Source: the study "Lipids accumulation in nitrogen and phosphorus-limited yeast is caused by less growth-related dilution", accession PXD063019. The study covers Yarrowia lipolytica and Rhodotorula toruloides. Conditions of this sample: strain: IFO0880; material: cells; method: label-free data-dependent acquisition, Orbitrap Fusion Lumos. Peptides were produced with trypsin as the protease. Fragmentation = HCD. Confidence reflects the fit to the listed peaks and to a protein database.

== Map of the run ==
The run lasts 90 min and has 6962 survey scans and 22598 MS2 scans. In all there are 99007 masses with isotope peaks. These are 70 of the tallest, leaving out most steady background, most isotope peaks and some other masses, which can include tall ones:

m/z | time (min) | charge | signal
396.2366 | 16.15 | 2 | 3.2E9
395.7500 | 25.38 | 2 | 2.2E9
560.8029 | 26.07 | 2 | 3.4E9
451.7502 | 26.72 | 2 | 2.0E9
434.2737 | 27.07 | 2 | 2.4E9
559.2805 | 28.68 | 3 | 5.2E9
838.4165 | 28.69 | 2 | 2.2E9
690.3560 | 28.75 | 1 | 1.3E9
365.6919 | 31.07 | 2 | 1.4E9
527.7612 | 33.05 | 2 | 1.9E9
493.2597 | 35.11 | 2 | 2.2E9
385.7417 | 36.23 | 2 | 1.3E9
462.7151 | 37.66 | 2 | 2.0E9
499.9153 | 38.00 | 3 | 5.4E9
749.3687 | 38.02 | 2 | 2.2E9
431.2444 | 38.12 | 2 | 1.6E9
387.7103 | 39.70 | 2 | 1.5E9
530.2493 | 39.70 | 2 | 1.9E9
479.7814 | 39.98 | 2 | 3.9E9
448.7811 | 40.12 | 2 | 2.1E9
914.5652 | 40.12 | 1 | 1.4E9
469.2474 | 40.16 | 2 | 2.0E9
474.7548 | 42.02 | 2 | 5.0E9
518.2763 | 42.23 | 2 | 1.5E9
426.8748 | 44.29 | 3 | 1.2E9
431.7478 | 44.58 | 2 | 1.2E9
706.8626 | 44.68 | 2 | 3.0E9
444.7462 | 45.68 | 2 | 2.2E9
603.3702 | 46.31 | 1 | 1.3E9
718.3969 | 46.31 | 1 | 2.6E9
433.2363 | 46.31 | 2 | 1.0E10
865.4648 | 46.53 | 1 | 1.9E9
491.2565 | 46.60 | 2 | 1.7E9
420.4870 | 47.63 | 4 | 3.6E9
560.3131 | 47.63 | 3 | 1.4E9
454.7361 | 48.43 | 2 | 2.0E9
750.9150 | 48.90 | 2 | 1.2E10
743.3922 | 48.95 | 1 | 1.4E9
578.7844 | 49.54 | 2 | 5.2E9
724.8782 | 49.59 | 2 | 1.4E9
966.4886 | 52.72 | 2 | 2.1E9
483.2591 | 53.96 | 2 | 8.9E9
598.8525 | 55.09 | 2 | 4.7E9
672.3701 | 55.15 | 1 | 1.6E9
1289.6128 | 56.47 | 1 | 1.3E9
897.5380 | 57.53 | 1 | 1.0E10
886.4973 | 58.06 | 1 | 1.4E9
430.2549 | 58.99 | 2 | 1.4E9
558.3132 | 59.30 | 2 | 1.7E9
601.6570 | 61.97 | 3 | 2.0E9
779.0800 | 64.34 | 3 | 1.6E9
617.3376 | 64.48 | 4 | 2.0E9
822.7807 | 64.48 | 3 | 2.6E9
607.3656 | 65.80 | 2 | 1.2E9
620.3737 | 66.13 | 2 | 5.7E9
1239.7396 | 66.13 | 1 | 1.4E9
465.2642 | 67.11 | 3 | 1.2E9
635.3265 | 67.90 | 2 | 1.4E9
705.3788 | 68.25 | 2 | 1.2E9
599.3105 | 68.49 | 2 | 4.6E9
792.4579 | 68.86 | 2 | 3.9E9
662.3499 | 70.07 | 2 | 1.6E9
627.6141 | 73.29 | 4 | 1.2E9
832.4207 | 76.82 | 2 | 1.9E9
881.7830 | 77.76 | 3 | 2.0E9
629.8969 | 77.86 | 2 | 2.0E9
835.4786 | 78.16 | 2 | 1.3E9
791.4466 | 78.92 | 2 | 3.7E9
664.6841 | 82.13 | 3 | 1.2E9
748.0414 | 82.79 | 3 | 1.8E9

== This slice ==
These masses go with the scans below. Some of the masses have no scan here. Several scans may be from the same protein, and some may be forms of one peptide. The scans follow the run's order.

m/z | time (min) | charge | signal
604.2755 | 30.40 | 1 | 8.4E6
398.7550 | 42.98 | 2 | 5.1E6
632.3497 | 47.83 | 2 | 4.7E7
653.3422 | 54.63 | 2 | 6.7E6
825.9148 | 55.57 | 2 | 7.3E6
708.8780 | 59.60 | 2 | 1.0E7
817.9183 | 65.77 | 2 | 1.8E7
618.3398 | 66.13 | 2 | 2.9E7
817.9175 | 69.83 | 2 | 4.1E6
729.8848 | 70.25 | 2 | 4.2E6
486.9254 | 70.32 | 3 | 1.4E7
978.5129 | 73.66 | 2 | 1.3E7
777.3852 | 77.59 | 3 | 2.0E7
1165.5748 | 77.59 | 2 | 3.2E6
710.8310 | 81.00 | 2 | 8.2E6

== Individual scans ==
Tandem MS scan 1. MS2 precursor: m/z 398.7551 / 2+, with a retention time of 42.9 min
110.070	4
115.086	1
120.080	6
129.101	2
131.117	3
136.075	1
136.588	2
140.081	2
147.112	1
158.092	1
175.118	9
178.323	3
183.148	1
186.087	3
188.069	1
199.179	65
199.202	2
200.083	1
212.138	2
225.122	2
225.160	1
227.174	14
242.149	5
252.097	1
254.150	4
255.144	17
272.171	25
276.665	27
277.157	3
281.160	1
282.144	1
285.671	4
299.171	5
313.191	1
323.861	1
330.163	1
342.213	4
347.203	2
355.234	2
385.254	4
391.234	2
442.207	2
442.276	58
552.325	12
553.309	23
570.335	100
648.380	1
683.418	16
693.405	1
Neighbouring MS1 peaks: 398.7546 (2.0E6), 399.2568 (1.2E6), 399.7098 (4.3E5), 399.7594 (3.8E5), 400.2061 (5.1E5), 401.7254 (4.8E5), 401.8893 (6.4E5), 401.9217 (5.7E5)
Proposed sequence: LLQGIPR (99%)
Source protein: 1-phosphatidylinositol 4-kinase (FGENESH: predicted gene_7.54, A0A0K3CFU3)
Interpreted peaks: y5 = 570.335, a2 = 199.179, y4 = 442.276, y2 = 272.171, y5-NH3 = 553.309, y2-NH3 = 255.144, y6 = 683.418, b2 = 227.174, y1 = 175.118, internal LQ = 242.149, internal LQG = 299.171, y5++ = 285.671, y6++ = 342.213, y3 = 385.254, internal QG = 186.087, y5-NH3++ = 277.157, b3 = 355.234, y1-NH3 = 158.092

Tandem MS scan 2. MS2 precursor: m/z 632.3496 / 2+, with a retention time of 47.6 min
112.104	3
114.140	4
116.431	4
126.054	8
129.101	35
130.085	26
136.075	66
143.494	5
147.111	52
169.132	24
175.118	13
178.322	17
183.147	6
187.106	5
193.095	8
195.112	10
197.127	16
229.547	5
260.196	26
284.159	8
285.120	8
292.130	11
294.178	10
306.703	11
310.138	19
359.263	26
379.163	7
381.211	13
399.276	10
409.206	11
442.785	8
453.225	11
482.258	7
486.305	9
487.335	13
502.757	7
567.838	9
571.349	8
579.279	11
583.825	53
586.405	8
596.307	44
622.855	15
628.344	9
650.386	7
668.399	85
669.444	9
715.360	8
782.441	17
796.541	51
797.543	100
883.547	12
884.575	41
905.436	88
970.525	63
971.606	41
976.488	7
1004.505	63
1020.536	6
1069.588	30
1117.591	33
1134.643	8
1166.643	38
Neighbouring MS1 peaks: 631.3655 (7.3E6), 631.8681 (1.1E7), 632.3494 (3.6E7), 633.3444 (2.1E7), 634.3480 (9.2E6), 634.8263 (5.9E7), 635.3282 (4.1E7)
Proposed sequence: PPVSTNPPDVLK (99%)
Source protein: 1,4-alpha-glucan-branching enzyme (FGENESH: predicted gene_2.602, A0A0K3CA92)
Interpreted peaks: b9 = 905.436, y6 = 668.399, y9 = 970.525, b10 = 1004.505, y11++ = 583.825, y1 = 147.111, b6 = 596.307, y11 = 1166.643, y1-H2O = 129.101, b11 = 1117.591, y10 = 1069.588, y2 = 260.196, y3 = 359.263, y1-NH3 = 130.085, internal PV-CO = 169.132, internal PPD = 310.138, y7 = 782.441, internal PV = 197.127, b4 = 381.211, internal PPDV = 409.206, b6-NH3 = 579.279, b3 = 294.178, b2 = 195.112, internal PVS = 284.159, y5 = 571.349, b5 = 482.258, y6-H2O = 650.386, internal VS = 187.106

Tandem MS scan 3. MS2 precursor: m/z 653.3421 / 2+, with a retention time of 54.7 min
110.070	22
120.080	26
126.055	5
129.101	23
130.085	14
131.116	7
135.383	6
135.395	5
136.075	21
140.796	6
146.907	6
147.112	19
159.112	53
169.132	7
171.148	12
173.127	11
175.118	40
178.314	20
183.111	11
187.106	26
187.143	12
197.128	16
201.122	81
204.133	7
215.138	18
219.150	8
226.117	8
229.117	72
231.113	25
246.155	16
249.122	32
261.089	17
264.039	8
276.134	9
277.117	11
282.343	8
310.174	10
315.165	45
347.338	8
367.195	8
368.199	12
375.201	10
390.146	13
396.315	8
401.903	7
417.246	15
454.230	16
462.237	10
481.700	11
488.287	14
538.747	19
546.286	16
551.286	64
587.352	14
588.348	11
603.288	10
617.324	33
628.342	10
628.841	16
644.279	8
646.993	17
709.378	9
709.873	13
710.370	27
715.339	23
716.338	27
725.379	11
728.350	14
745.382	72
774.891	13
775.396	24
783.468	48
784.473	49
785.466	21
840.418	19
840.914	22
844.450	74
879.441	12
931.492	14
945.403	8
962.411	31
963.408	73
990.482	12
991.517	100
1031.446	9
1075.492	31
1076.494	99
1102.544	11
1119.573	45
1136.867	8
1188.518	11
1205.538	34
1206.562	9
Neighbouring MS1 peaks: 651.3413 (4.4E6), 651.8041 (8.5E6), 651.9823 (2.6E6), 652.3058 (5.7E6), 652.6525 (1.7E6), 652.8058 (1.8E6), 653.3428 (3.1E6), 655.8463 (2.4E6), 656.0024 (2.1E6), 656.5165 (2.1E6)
Proposed sequence: SVQFVQAELER (99%)
Source protein: 1-phosphatidylinositol 4-kinase (FGENESH: predicted gene_7.54, A0A0K3CFU3)
Interpreted peaks: y8 = 991.517, y7 = 844.450, y6 = 745.382, y9-H2O++ = 551.286, a2 = 159.112, b3 = 315.165, y9 = 1119.573, y1 = 175.118, y5 = 617.324, b2 = 187.106, imm. F = 120.080, y4 = 546.286, y3 = 417.246, y6-NH3 = 728.350, y9-NH3 = 1102.544, internal VQF = 375.201, b4 = 462.237

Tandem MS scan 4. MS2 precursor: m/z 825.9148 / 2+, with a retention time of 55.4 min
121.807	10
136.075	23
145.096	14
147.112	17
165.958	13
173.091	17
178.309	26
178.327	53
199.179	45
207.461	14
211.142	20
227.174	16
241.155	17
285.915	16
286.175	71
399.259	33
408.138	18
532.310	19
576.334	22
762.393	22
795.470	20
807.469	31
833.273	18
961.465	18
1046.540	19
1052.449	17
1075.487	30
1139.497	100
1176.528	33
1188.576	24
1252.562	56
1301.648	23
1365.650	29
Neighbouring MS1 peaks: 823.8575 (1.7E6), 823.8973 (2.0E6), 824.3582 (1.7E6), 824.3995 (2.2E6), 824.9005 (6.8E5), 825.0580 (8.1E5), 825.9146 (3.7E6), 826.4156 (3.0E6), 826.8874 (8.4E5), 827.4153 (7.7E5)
Proposed sequence: TAILIDDM[+15.9949]ADTGGTIK (99%)
Source protein: ribose-phosphate diphosphokinase (RHTO0S_04e01794g, A0A061AWN5)
Interpreted peaks: y11 = 1139.497, b3 = 286.175, y12 = 1252.562, internal IL-CO = 199.179, b4 = 399.259, b11 = 1176.528, b10 = 1075.487, y13 = 1365.650, y12-CH4SO = 1188.576, y13-CH4SO = 1301.648, y8 = 762.393, y6 = 576.334, b2 = 173.091, y1 = 147.112, internal IL = 227.174, a2 = 145.096

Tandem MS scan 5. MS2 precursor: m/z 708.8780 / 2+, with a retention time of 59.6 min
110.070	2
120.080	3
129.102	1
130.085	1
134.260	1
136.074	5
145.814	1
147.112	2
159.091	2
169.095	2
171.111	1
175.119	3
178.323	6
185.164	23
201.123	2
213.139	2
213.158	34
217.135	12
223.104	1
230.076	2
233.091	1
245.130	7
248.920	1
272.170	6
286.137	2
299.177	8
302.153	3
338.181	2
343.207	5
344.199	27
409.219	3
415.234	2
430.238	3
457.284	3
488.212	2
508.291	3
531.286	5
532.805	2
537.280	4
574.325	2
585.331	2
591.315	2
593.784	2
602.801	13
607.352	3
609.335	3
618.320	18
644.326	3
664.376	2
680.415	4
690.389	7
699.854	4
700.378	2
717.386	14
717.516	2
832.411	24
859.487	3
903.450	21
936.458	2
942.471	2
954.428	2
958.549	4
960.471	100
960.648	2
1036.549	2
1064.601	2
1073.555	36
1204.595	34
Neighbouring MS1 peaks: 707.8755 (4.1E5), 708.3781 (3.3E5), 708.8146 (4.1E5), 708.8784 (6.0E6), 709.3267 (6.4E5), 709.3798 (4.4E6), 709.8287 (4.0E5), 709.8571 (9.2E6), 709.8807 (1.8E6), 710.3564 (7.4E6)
Proposed sequence: LVMLGADVSTSAPR (99%)
Source protein: BY PROTMAP: gi|472585499|gb|EMS23053.1| HSP20-like chaperone domain protein [Rhodosporidium toruloides NP11] gi|647399387|emb|CDR44125.1| RHTO0S09e00144g1_1 [Rhodosporidium toruloides] (FGENESH: predicted gene_11.334, A0A0K3CMR5)
Interpreted peaks: y10 = 960.471, y11 = 1073.555, y12 = 1204.595, b2 = 213.158, b3 = 344.199, y8 = 832.411, a2 = 185.164, y9 = 903.450, y6 = 618.320, y7 = 717.386, y12++ = 602.801, internal ML-CO = 217.135, internal ML = 245.130, y2 = 272.170, y3 = 343.207, y5 = 531.286, y11++ = 537.280, b4 = 457.284, y4 = 430.238, internal MLG = 302.153, y1 = 175.119, internal ADV = 286.137, internal AP = 169.095, internal LG = 171.111

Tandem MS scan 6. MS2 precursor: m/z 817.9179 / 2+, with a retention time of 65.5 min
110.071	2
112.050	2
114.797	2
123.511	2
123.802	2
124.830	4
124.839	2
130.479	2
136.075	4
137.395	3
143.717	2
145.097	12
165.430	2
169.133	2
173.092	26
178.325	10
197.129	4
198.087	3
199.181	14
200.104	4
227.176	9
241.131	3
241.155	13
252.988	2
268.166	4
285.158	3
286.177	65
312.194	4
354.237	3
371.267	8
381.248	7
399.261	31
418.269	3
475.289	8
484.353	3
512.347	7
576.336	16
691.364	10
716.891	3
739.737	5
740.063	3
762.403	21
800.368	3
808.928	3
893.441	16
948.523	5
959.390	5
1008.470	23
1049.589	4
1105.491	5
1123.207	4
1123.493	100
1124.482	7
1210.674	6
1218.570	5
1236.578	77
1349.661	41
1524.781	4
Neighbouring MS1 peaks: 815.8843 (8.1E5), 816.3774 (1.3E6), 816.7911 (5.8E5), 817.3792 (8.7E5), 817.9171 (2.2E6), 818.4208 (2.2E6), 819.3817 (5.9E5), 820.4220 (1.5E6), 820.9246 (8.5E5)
Relative to scan 4, the neutral mass is about 15.99 Da lighter. The peaks in common include that scan's b2, b3, b4, y6 and y8. Shifted by that mass: that scan's y11 to 1123.493, y12 to 1236.578, y13 to 1349.661.
Proposed sequence: TAILIDDMADTGGTIK (99%)
Source protein: ribose-phosphate diphosphokinase (RHTO0S_04e01794g, A0A061AWN5)
Interpreted peaks: y11 = 1123.493, y12 = 1236.578, b3 = 286.177, y13 = 1349.661, b4 = 399.261, b2 = 173.092, y10 = 1008.470, y8 = 762.403, y9 = 893.441, y6 = 576.336, internal IL-CO = 199.181, a2 = 145.097, y7 = 691.364, internal IL = 227.176, a4 = 371.267, y5 = 475.289, b5 = 512.347, b4-H2O = 381.248, y11-H2O = 1105.491, y12-H2O = 1218.570, b3-H2O = 268.166, y4 = 418.269, a5 = 484.353

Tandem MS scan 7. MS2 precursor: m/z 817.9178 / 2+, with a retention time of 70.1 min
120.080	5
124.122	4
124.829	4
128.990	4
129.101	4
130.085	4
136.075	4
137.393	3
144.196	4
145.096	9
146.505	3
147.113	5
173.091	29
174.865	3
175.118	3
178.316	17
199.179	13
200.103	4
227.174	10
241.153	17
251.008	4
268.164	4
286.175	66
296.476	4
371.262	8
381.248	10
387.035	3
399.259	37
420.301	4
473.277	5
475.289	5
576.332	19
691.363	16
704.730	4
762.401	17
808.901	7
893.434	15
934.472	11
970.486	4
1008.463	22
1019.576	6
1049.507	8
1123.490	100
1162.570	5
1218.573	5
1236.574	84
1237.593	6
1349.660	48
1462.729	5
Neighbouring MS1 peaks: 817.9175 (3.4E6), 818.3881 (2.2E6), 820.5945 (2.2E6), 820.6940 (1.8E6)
Same precursor as scan 6, but 5 min later. Shared peaks include that scan's y6, y7, y8, y9, y10, y11, y12 and y13.
Proposed sequence: TAILIDDMADTGGTIK (99%)
Source protein: ribose-phosphate diphosphokinase (RHTO0S_04e01794g, A0A061AWN5)
Interpreted peaks: y11 = 1123.490, y12 = 1236.574, b3 = 286.175, y13 = 1349.660, b4 = 399.259, b2 = 173.091, y10 = 1008.463, y6 = 576.332, y8 = 762.401, y7 = 691.363, y9 = 893.434, internal IL-CO = 199.179, internal IL = 227.174, b4-H2O = 381.248, a2 = 145.096, a4 = 371.262, prec-H2O++ = 808.901, y12-H2O = 1218.573, y14 = 1462.729, y5 = 475.289, y1 = 147.113, y1-NH3 = 130.085, y1-H2O = 129.101, b3-H2O = 268.164

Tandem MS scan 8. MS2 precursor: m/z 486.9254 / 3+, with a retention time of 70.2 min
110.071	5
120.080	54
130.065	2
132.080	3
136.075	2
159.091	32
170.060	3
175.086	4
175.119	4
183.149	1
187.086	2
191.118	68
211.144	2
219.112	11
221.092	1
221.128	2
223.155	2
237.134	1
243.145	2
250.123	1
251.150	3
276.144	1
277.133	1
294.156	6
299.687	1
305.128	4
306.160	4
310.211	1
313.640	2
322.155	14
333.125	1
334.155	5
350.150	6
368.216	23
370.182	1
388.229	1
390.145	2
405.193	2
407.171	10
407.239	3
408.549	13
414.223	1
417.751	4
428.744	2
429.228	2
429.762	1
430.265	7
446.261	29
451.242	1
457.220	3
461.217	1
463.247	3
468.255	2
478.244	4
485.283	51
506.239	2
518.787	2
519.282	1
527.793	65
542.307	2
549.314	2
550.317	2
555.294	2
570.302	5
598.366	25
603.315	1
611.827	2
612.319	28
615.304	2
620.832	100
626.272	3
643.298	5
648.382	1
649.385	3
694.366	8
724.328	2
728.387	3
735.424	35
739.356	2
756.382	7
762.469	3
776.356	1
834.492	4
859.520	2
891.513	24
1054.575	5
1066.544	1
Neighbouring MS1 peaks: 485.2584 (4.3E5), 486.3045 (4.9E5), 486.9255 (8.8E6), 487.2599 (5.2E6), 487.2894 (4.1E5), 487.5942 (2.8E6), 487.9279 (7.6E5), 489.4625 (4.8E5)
Proposed sequence: AFWYGVHLPNVR (99%)
Source protein: Cytochrome c oxidase subunit 9, mitochondrial (FGENESH: predicted gene_16.163, A0A0K3CVF5)
Interpreted peaks: y10++ = 620.832, a2 = 191.118, y9++ = 527.793, imm. F = 120.080, y4 = 485.283, y6 = 735.424, imm. W = 159.091, y8++ = 446.261, y10-NH3++ = 612.319, y5 = 598.366, y8 = 891.513, y6++ = 368.216, internal WY-CO = 322.155, b2 = 219.112, internal WYG = 407.171, y11++ = 694.366, internal WY = 350.150, internal GVH = 294.156, y9 = 1054.575, imm. H = 110.071, internal FW = 334.155, y1 = 175.119, y7++ = 417.751, y7 = 834.492, internal FW-CO = 306.160, internal YGVH = 457.220, internal HL = 251.150, internal GVHL = 407.239, y11+++ = 463.247, internal HL-CO = 223.155, internal WYGV = 506.239, b3 = 405.193, y4-NH3 = 468.255, internal LP = 211.144, y4++ = 243.145, imm. Y = 136.075, y10+++ = 414.223, y3 = 388.229, internal LP-CO = 183.149, internal YG = 221.092, y5++ = 299.687, internal VH = 237.134, y9-NH3++ = 519.282

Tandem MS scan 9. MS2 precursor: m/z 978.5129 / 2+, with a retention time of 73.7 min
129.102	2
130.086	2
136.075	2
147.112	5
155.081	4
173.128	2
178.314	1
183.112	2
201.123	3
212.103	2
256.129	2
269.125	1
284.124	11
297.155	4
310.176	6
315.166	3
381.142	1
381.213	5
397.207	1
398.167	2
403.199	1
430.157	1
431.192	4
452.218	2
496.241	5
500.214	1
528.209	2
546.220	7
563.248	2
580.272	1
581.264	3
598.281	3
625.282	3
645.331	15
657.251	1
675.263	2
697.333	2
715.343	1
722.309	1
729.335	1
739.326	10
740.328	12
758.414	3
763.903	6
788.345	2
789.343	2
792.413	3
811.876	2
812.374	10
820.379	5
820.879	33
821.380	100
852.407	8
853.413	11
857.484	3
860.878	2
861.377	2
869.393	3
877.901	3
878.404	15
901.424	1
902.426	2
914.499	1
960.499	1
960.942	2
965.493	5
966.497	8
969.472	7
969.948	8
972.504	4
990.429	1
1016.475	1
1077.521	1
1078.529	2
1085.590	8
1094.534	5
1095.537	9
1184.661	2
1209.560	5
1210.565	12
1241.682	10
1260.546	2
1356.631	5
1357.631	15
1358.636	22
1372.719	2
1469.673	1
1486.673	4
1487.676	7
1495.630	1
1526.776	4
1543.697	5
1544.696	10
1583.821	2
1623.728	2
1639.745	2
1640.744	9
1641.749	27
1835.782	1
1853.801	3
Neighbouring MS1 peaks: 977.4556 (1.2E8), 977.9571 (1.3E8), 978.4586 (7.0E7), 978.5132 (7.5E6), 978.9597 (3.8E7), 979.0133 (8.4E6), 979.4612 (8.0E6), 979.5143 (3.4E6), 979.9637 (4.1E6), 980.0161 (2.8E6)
Proposed sequence: VTATGPGMGVIDVIPNATSR (99%)
Source protein: 1-phosphatidylinositol 4-kinase (FGENESH: predicted gene_7.54, A0A0K3CFU3)
Interpreted peaks: y6 = 645.331, y12 = 1241.682, y10 = 1085.590, y15++ = 763.903, y9 = 972.504, y7 = 758.414, y8 = 857.484, y16++ = 792.413, b2 = 201.123, y16 = 1583.821, y11 = 1184.661, a2 = 173.128, y13 = 1372.719, b8-H2O = 697.333, b2-H2O = 183.112, b8 = 715.343
Likely co-fragmented peptide: LSNPGEFDELLNEDAYK [z=2] - y1 = 147.112, y2 = 310.176, b3 = 315.166, y3 = 381.213, y4 = 496.241, b6 = 598.281, y5 = 625.282, y6 = 739.326, y7 = 852.407, y8 = 965.493, y9 = 1094.534, y10 = 1209.560, y11 = 1356.631, y14 = 1639.745

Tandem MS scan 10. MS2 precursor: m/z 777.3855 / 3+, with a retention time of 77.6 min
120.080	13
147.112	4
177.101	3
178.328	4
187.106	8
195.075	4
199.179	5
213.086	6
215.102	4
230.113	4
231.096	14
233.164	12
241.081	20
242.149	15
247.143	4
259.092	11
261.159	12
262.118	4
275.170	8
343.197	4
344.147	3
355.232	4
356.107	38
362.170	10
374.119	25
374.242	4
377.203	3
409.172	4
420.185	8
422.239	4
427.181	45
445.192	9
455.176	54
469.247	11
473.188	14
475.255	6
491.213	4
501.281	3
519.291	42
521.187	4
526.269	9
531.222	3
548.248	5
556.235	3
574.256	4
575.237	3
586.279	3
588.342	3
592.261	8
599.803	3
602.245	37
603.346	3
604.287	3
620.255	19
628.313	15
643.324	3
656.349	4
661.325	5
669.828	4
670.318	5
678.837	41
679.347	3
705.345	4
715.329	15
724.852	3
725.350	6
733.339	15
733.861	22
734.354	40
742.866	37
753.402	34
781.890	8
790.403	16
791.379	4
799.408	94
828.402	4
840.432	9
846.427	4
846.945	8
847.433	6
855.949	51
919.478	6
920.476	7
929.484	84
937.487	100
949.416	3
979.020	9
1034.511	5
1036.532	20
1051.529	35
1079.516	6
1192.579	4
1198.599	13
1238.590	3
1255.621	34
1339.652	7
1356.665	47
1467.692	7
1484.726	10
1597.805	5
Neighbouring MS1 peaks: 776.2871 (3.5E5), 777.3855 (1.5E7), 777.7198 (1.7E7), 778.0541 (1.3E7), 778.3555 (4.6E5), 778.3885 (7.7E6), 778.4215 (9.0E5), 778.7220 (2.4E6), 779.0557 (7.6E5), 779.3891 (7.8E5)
Proposed sequence: EEDVFIIQTGFNPSPHPFGAK (99%)
Source protein: ribose-phosphate diphosphokinase (RHTO0S_04e01794g, A0A061AWN5)
Interpreted peaks: y9 = 937.487, y15++ = 799.408, y17++ = 929.484, b4-H2O = 455.176, y16++ = 855.949, y13 = 1356.665, y5 = 519.291, y13++ = 678.837, y14-NH3++ = 734.354, b3-H2O = 356.107, b5-H2O = 602.245, y14++ = 742.866, y10 = 1051.529, y12 = 1255.621, y7 = 753.402, b3 = 374.119, y14-H2O++ = 733.861, b2-H2O = 241.081, y19++ = 1036.532, b5 = 620.255, y15-H2O++ = 790.403, b6 = 733.339, internal IQ = 242.149, b6-H2O = 715.329, y12++ = 628.313, a2 = 231.096, b4 = 473.188, y11 = 1198.599, imm. F = 120.080, internal FI = 261.159, internal FI-CO = 233.164, y9++ = 469.247, b2 = 259.092, y14 = 1484.726, internal DVF = 362.170, y8 = 840.432, y10++ = 526.269, a4 = 445.192, y18++ = 979.020, internal DV-CO = 187.106, y3 = 275.170, internal TGFN = 420.185, a5 = 592.261, y16-H2O++ = 846.945, y14-NH3 = 1467.692, y16-NH3++ = 847.433, internal DVFI = 475.255, y9-H2O = 919.478, y15 = 1597.805, y10-NH3 = 1034.511, y13-NH3++ = 670.318, y13-H2O++ = 669.828, y1 = 147.112, internal IQT = 343.197, internal EDVF = 491.213, internal IIQ = 355.232, b7 = 846.427, internal QT = 230.113, internal FII = 374.242, internal FN = 262.118, internal DV = 215.102, y4 = 422.239, internal VF = 247.143, a6 = 705.345, y6 = 656.349, internal EDV = 344.147, y12-NH3 = 1238.590, y11++ = 599.803, y7++ = 377.203

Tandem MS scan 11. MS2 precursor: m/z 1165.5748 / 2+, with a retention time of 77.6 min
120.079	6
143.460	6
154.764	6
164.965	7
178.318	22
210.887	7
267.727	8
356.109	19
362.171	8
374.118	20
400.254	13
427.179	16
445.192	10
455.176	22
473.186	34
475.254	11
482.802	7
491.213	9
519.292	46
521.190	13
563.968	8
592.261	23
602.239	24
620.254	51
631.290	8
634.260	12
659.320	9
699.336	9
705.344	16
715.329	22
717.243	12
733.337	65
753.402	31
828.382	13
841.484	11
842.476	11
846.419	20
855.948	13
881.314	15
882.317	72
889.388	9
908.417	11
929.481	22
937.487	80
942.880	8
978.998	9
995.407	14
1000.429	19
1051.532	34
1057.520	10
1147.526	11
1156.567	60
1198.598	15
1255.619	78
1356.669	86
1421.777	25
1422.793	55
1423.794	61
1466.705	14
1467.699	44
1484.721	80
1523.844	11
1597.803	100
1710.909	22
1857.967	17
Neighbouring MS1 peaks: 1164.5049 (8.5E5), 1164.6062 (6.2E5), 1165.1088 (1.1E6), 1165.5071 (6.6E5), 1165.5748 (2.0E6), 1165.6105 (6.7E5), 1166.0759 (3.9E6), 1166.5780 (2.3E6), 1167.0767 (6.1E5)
The same neutral mass as scan 10, in a different charge state and at about the same time. Shared peaks include scan 10's y10, y11, y12, y13, y14, y15, y16++ and y17++.
Proposed sequence: EEDVFIIQTGFNPSPHPFGAK (99%)
Source protein: ribose-phosphate diphosphokinase (RHTO0S_04e01794g, A0A061AWN5)
Interpreted peaks: y15 = 1597.803, y13 = 1356.669, y14 = 1484.721, y9 = 937.487, y12 = 1255.619, b6 = 733.337, prec-H2O++ = 1156.567, b5 = 620.254, y5 = 519.292, y14-NH3 = 1467.699, y10 = 1051.532, b4 = 473.186, y7 = 753.402, b5-H2O = 602.239, a5 = 592.261, y17++ = 929.481, b4-H2O = 455.176, b6-H2O = 715.329, b7 = 846.419, b3 = 374.118, b3-H2O = 356.109, y17 = 1857.967, a6 = 705.344, y11 = 1198.598, y14-H2O = 1466.705, y16++ = 855.948, internal DVFI = 475.254, b9-H2O = 1057.520, a4 = 445.192, internal EDVF = 491.213, internal DVF = 362.171, imm. F = 120.079

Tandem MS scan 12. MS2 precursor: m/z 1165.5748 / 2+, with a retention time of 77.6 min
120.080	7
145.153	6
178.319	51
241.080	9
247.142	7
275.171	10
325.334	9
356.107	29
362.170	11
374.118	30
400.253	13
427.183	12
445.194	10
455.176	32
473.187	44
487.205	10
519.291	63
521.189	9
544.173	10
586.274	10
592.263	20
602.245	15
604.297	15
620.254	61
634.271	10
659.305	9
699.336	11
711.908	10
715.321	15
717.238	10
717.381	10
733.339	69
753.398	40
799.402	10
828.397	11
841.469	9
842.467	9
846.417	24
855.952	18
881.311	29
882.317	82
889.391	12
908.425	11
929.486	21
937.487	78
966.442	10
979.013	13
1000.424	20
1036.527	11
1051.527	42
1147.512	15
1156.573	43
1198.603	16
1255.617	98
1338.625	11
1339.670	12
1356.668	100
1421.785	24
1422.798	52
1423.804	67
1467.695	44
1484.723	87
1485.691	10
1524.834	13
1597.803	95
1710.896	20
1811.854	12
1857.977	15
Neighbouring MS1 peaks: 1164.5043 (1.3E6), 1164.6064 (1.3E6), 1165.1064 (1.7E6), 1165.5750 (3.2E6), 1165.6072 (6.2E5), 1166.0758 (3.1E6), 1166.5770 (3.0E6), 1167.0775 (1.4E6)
Same precursor as scan 11 and at about the same time. The peaks in common include scan 11's y11, y12, y13, y14, y15, y16++, y17 and y17++.
Proposed sequence: EEDVFIIQTGFNPSPHPFGAK (99%)
Source protein: ribose-phosphate diphosphokinase (RHTO0S_04e01794g, A0A061AWN5)
Interpreted peaks: y13 = 1356.668, y12 = 1255.617, y15 = 1597.803, y14 = 1484.723, y9 = 937.487, b6 = 733.339, y5 = 519.291, b5 = 620.254, y14-NH3 = 1467.695, b4 = 473.187, prec-H2O++ = 1156.573, y10 = 1051.527, y7 = 753.398, b4-H2O = 455.176, b3 = 374.118, b3-H2O = 356.107, b7 = 846.417, y17++ = 929.486, a5 = 592.263, y16 = 1710.896, y16++ = 855.952, y11 = 1198.603, b5-H2O = 602.245, b6-H2O = 715.321, y17 = 1857.977, y18++ = 979.013, b16 = 1811.854, internal DVF = 362.170, y19++ = 1036.527, y3 = 275.171, a4 = 445.194, y15++ = 799.402, b2-H2O = 241.080, internal VF = 247.142, imm. F = 120.080

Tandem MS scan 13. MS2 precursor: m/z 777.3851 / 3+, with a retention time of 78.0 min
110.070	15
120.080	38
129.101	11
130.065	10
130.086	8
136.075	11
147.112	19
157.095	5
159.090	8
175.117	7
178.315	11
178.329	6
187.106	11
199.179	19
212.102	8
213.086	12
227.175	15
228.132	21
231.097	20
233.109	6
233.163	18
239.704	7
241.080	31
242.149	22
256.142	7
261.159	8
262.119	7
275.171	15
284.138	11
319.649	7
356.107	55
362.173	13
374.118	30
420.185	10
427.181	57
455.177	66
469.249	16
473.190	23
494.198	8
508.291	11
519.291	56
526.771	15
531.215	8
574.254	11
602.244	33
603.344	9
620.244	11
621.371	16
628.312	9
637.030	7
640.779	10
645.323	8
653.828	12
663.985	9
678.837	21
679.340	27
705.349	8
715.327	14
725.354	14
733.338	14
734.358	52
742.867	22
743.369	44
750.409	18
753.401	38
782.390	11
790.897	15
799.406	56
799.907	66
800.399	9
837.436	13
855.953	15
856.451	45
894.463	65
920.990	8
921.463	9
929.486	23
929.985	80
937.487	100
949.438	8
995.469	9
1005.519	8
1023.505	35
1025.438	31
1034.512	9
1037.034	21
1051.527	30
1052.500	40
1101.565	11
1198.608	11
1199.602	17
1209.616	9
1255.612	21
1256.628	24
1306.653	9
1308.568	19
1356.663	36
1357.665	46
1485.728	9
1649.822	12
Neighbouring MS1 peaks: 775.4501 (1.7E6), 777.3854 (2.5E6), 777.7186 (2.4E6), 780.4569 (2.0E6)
Same precursor as scan 10 and at about the same time. Shared peaks include scan 10's y12, y12++, y13, y13++, y14++, y15++, y16++ and y17++.
Proposed sequence: EEDVFIIQTGFNPSPHPFGAK (99%)
Source protein: ribose-phosphate diphosphokinase (RHTO0S_04e01794g, A0A061AWN5)
Interpreted peaks: y9 = 937.487, b4-H2O = 455.177, y15++ isotope = 799.907, y15++ = 799.406, y5 = 519.291, b3-H2O = 356.107, y14-NH3++ = 734.358, y13 isotope = 1357.665, imm. F = 120.080, y7 = 753.401, y13 = 1356.663, b5-H2O = 602.244, b2-H2O = 241.080, b3 = 374.118, y10 = 1051.527, y13++ isotope = 679.340, y17++ = 929.486, b4 = 473.190, internal IQ = 242.149, y14++ = 742.867, y12 = 1255.612, y13++ = 678.837, a2 = 231.097, internal II-CO = 199.179, y1 = 147.112, internal FI-CO = 233.163, y9++ = 469.249, imm. H = 110.070, y16++ = 855.953, internal II = 227.175, y15-NH3++ = 790.897, y3 = 275.171, b6 = 733.338, b6-H2O = 715.327, internal DVF = 362.173, y1-H2O = 129.101, y11 = 1198.608, internal TGFN = 420.185, y10-NH3 = 1034.512, y12++ = 628.312, y1-NH3 = 130.086, internal FI = 261.159, internal NP = 212.102, internal FN = 262.119

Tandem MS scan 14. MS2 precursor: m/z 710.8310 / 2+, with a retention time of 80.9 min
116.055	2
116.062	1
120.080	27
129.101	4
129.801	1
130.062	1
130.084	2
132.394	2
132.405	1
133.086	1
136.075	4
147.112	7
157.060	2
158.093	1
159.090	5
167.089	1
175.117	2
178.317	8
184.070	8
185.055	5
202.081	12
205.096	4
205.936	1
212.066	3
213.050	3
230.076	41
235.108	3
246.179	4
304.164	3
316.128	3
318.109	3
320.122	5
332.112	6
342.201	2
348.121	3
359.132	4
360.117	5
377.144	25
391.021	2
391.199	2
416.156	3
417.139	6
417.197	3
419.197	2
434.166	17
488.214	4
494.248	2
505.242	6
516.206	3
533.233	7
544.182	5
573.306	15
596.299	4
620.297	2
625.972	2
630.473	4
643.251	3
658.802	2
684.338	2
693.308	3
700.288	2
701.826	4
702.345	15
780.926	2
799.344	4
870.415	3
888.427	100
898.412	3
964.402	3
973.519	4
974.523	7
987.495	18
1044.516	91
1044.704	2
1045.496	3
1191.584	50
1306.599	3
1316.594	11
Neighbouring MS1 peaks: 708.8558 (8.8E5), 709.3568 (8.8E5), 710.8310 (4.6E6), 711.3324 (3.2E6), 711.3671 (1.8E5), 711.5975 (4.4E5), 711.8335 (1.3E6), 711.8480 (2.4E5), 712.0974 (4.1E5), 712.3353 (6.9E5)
Proposed sequence: NDFGVWEC[+125.0477]VVK (99%)
Source protein: 1,4-alpha-glucan-branching enzyme (FGENESH: predicted gene_2.602, A0A0K3CA92)
Interpreted peaks: y6 = 888.427, y8 = 1044.516, y9 = 1191.584, b2 = 230.076, imm. F = 120.080, b3 = 377.144, y7 = 987.495, b4 = 434.166, y4 = 573.306, y5 = 702.345, a2 = 202.081, y1 = 147.112, b5 = 533.233, b4-NH3 = 417.139, a5 = 505.242, b3-NH3 = 360.117, internal DFG = 320.122, internal WEC[+125.0477] = 544.182, imm. W = 159.090, b3-H2O = 359.132, y2 = 246.179, y1-H2O = 129.101, prec-H2O++ = 701.826, y9++ = 596.299, internal FG = 205.096, internal VWEC[+125.0477] = 643.251, y10 = 1306.599, b2-H2O = 212.066, internal WE = 316.128, y6-H2O = 870.415, b2-NH3 = 213.050, b5-NH3 = 516.206, internal FGV = 304.164, b4-H2O = 416.156, y5-H2O = 684.338, y7++ = 494.248, y1-NH3 = 130.084

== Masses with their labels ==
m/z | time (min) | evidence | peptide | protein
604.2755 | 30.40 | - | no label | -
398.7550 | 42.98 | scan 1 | LLQGIPR | 1-phosphatidylinositol 4-kinase (A0A0K3CFU3)
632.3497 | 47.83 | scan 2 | PPVSTNPPDVLK | 1,4-alpha-glucan-branching enzyme (A0A0K3CA92)
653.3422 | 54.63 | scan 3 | SVQFVQAELER | 1-phosphatidylinositol 4-kinase (A0A0K3CFU3)
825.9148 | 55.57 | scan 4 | TAILIDDM[+15.9949]ADTGGTIK | ribose-phosphate diphosphokinase (A0A061AWN5)
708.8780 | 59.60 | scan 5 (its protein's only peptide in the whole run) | LVMLGADVSTSAPR | BY PROTMAP: gi|472585499|gb|EMS23053.1| HSP20-like chaperone domain protein [Rhodosporidium toruloides NP11] gi|647399387|emb|CDR44125.1| RHTO0S09e00144g1_1 [Rhodosporidium toruloides] (A0A0K3CMR5) (rests on one peptide)
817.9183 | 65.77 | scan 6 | TAILIDDMADTGGTIK | ribose-phosphate diphosphokinase (A0A061AWN5)
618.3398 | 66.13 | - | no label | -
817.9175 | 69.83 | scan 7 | TAILIDDMADTGGTIK | ribose-phosphate diphosphokinase (A0A061AWN5)
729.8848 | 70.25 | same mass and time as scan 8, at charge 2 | AFWYGVHLPNVR | Cytochrome c oxidase subunit 9, mitochondrial (A0A0K3CVF5)
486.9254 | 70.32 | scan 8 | AFWYGVHLPNVR | Cytochrome c oxidase subunit 9, mitochondrial (A0A0K3CVF5)
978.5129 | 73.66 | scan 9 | VTATGPGMGVIDVIPNATSR | 1-phosphatidylinositol 4-kinase (A0A0K3CFU3)
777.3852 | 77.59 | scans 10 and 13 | EEDVFIIQTGFNPSPHPFGAK | ribose-phosphate diphosphokinase (A0A061AWN5)
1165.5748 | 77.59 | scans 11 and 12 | EEDVFIIQTGFNPSPHPFGAK | ribose-phosphate diphosphokinase (A0A061AWN5)
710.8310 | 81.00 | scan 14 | NDFGVWEC[+125.0477]VVK | 1,4-alpha-glucan-branching enzyme (A0A0K3CA92)

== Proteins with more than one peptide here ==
- Scans 1, 3 and 9: 3 peptides of 1-phosphatidylinositol 4-kinase (FGENESH: predicted gene_7.54, A0A0K3CFU3). These scans cover residues 97-103, 149-159 and 1689-1708 of its 1907 residues.
- Scans 2 and 14: 2 peptides of 1,4-alpha-glucan-branching enzyme (FGENESH: predicted gene_2.602, A0A0K3CA92). These scans cover residues 2-13 and 109-119 of its 693 residues.
- Scans 4, 6, 7, 10, 11, 12 and 13: 2 peptides of ribose-phosphate diphosphokinase (RHTO0S_04e01794g, A0A061AWN5). These scans cover residues 53-73 and 275-290 of its 375 residues.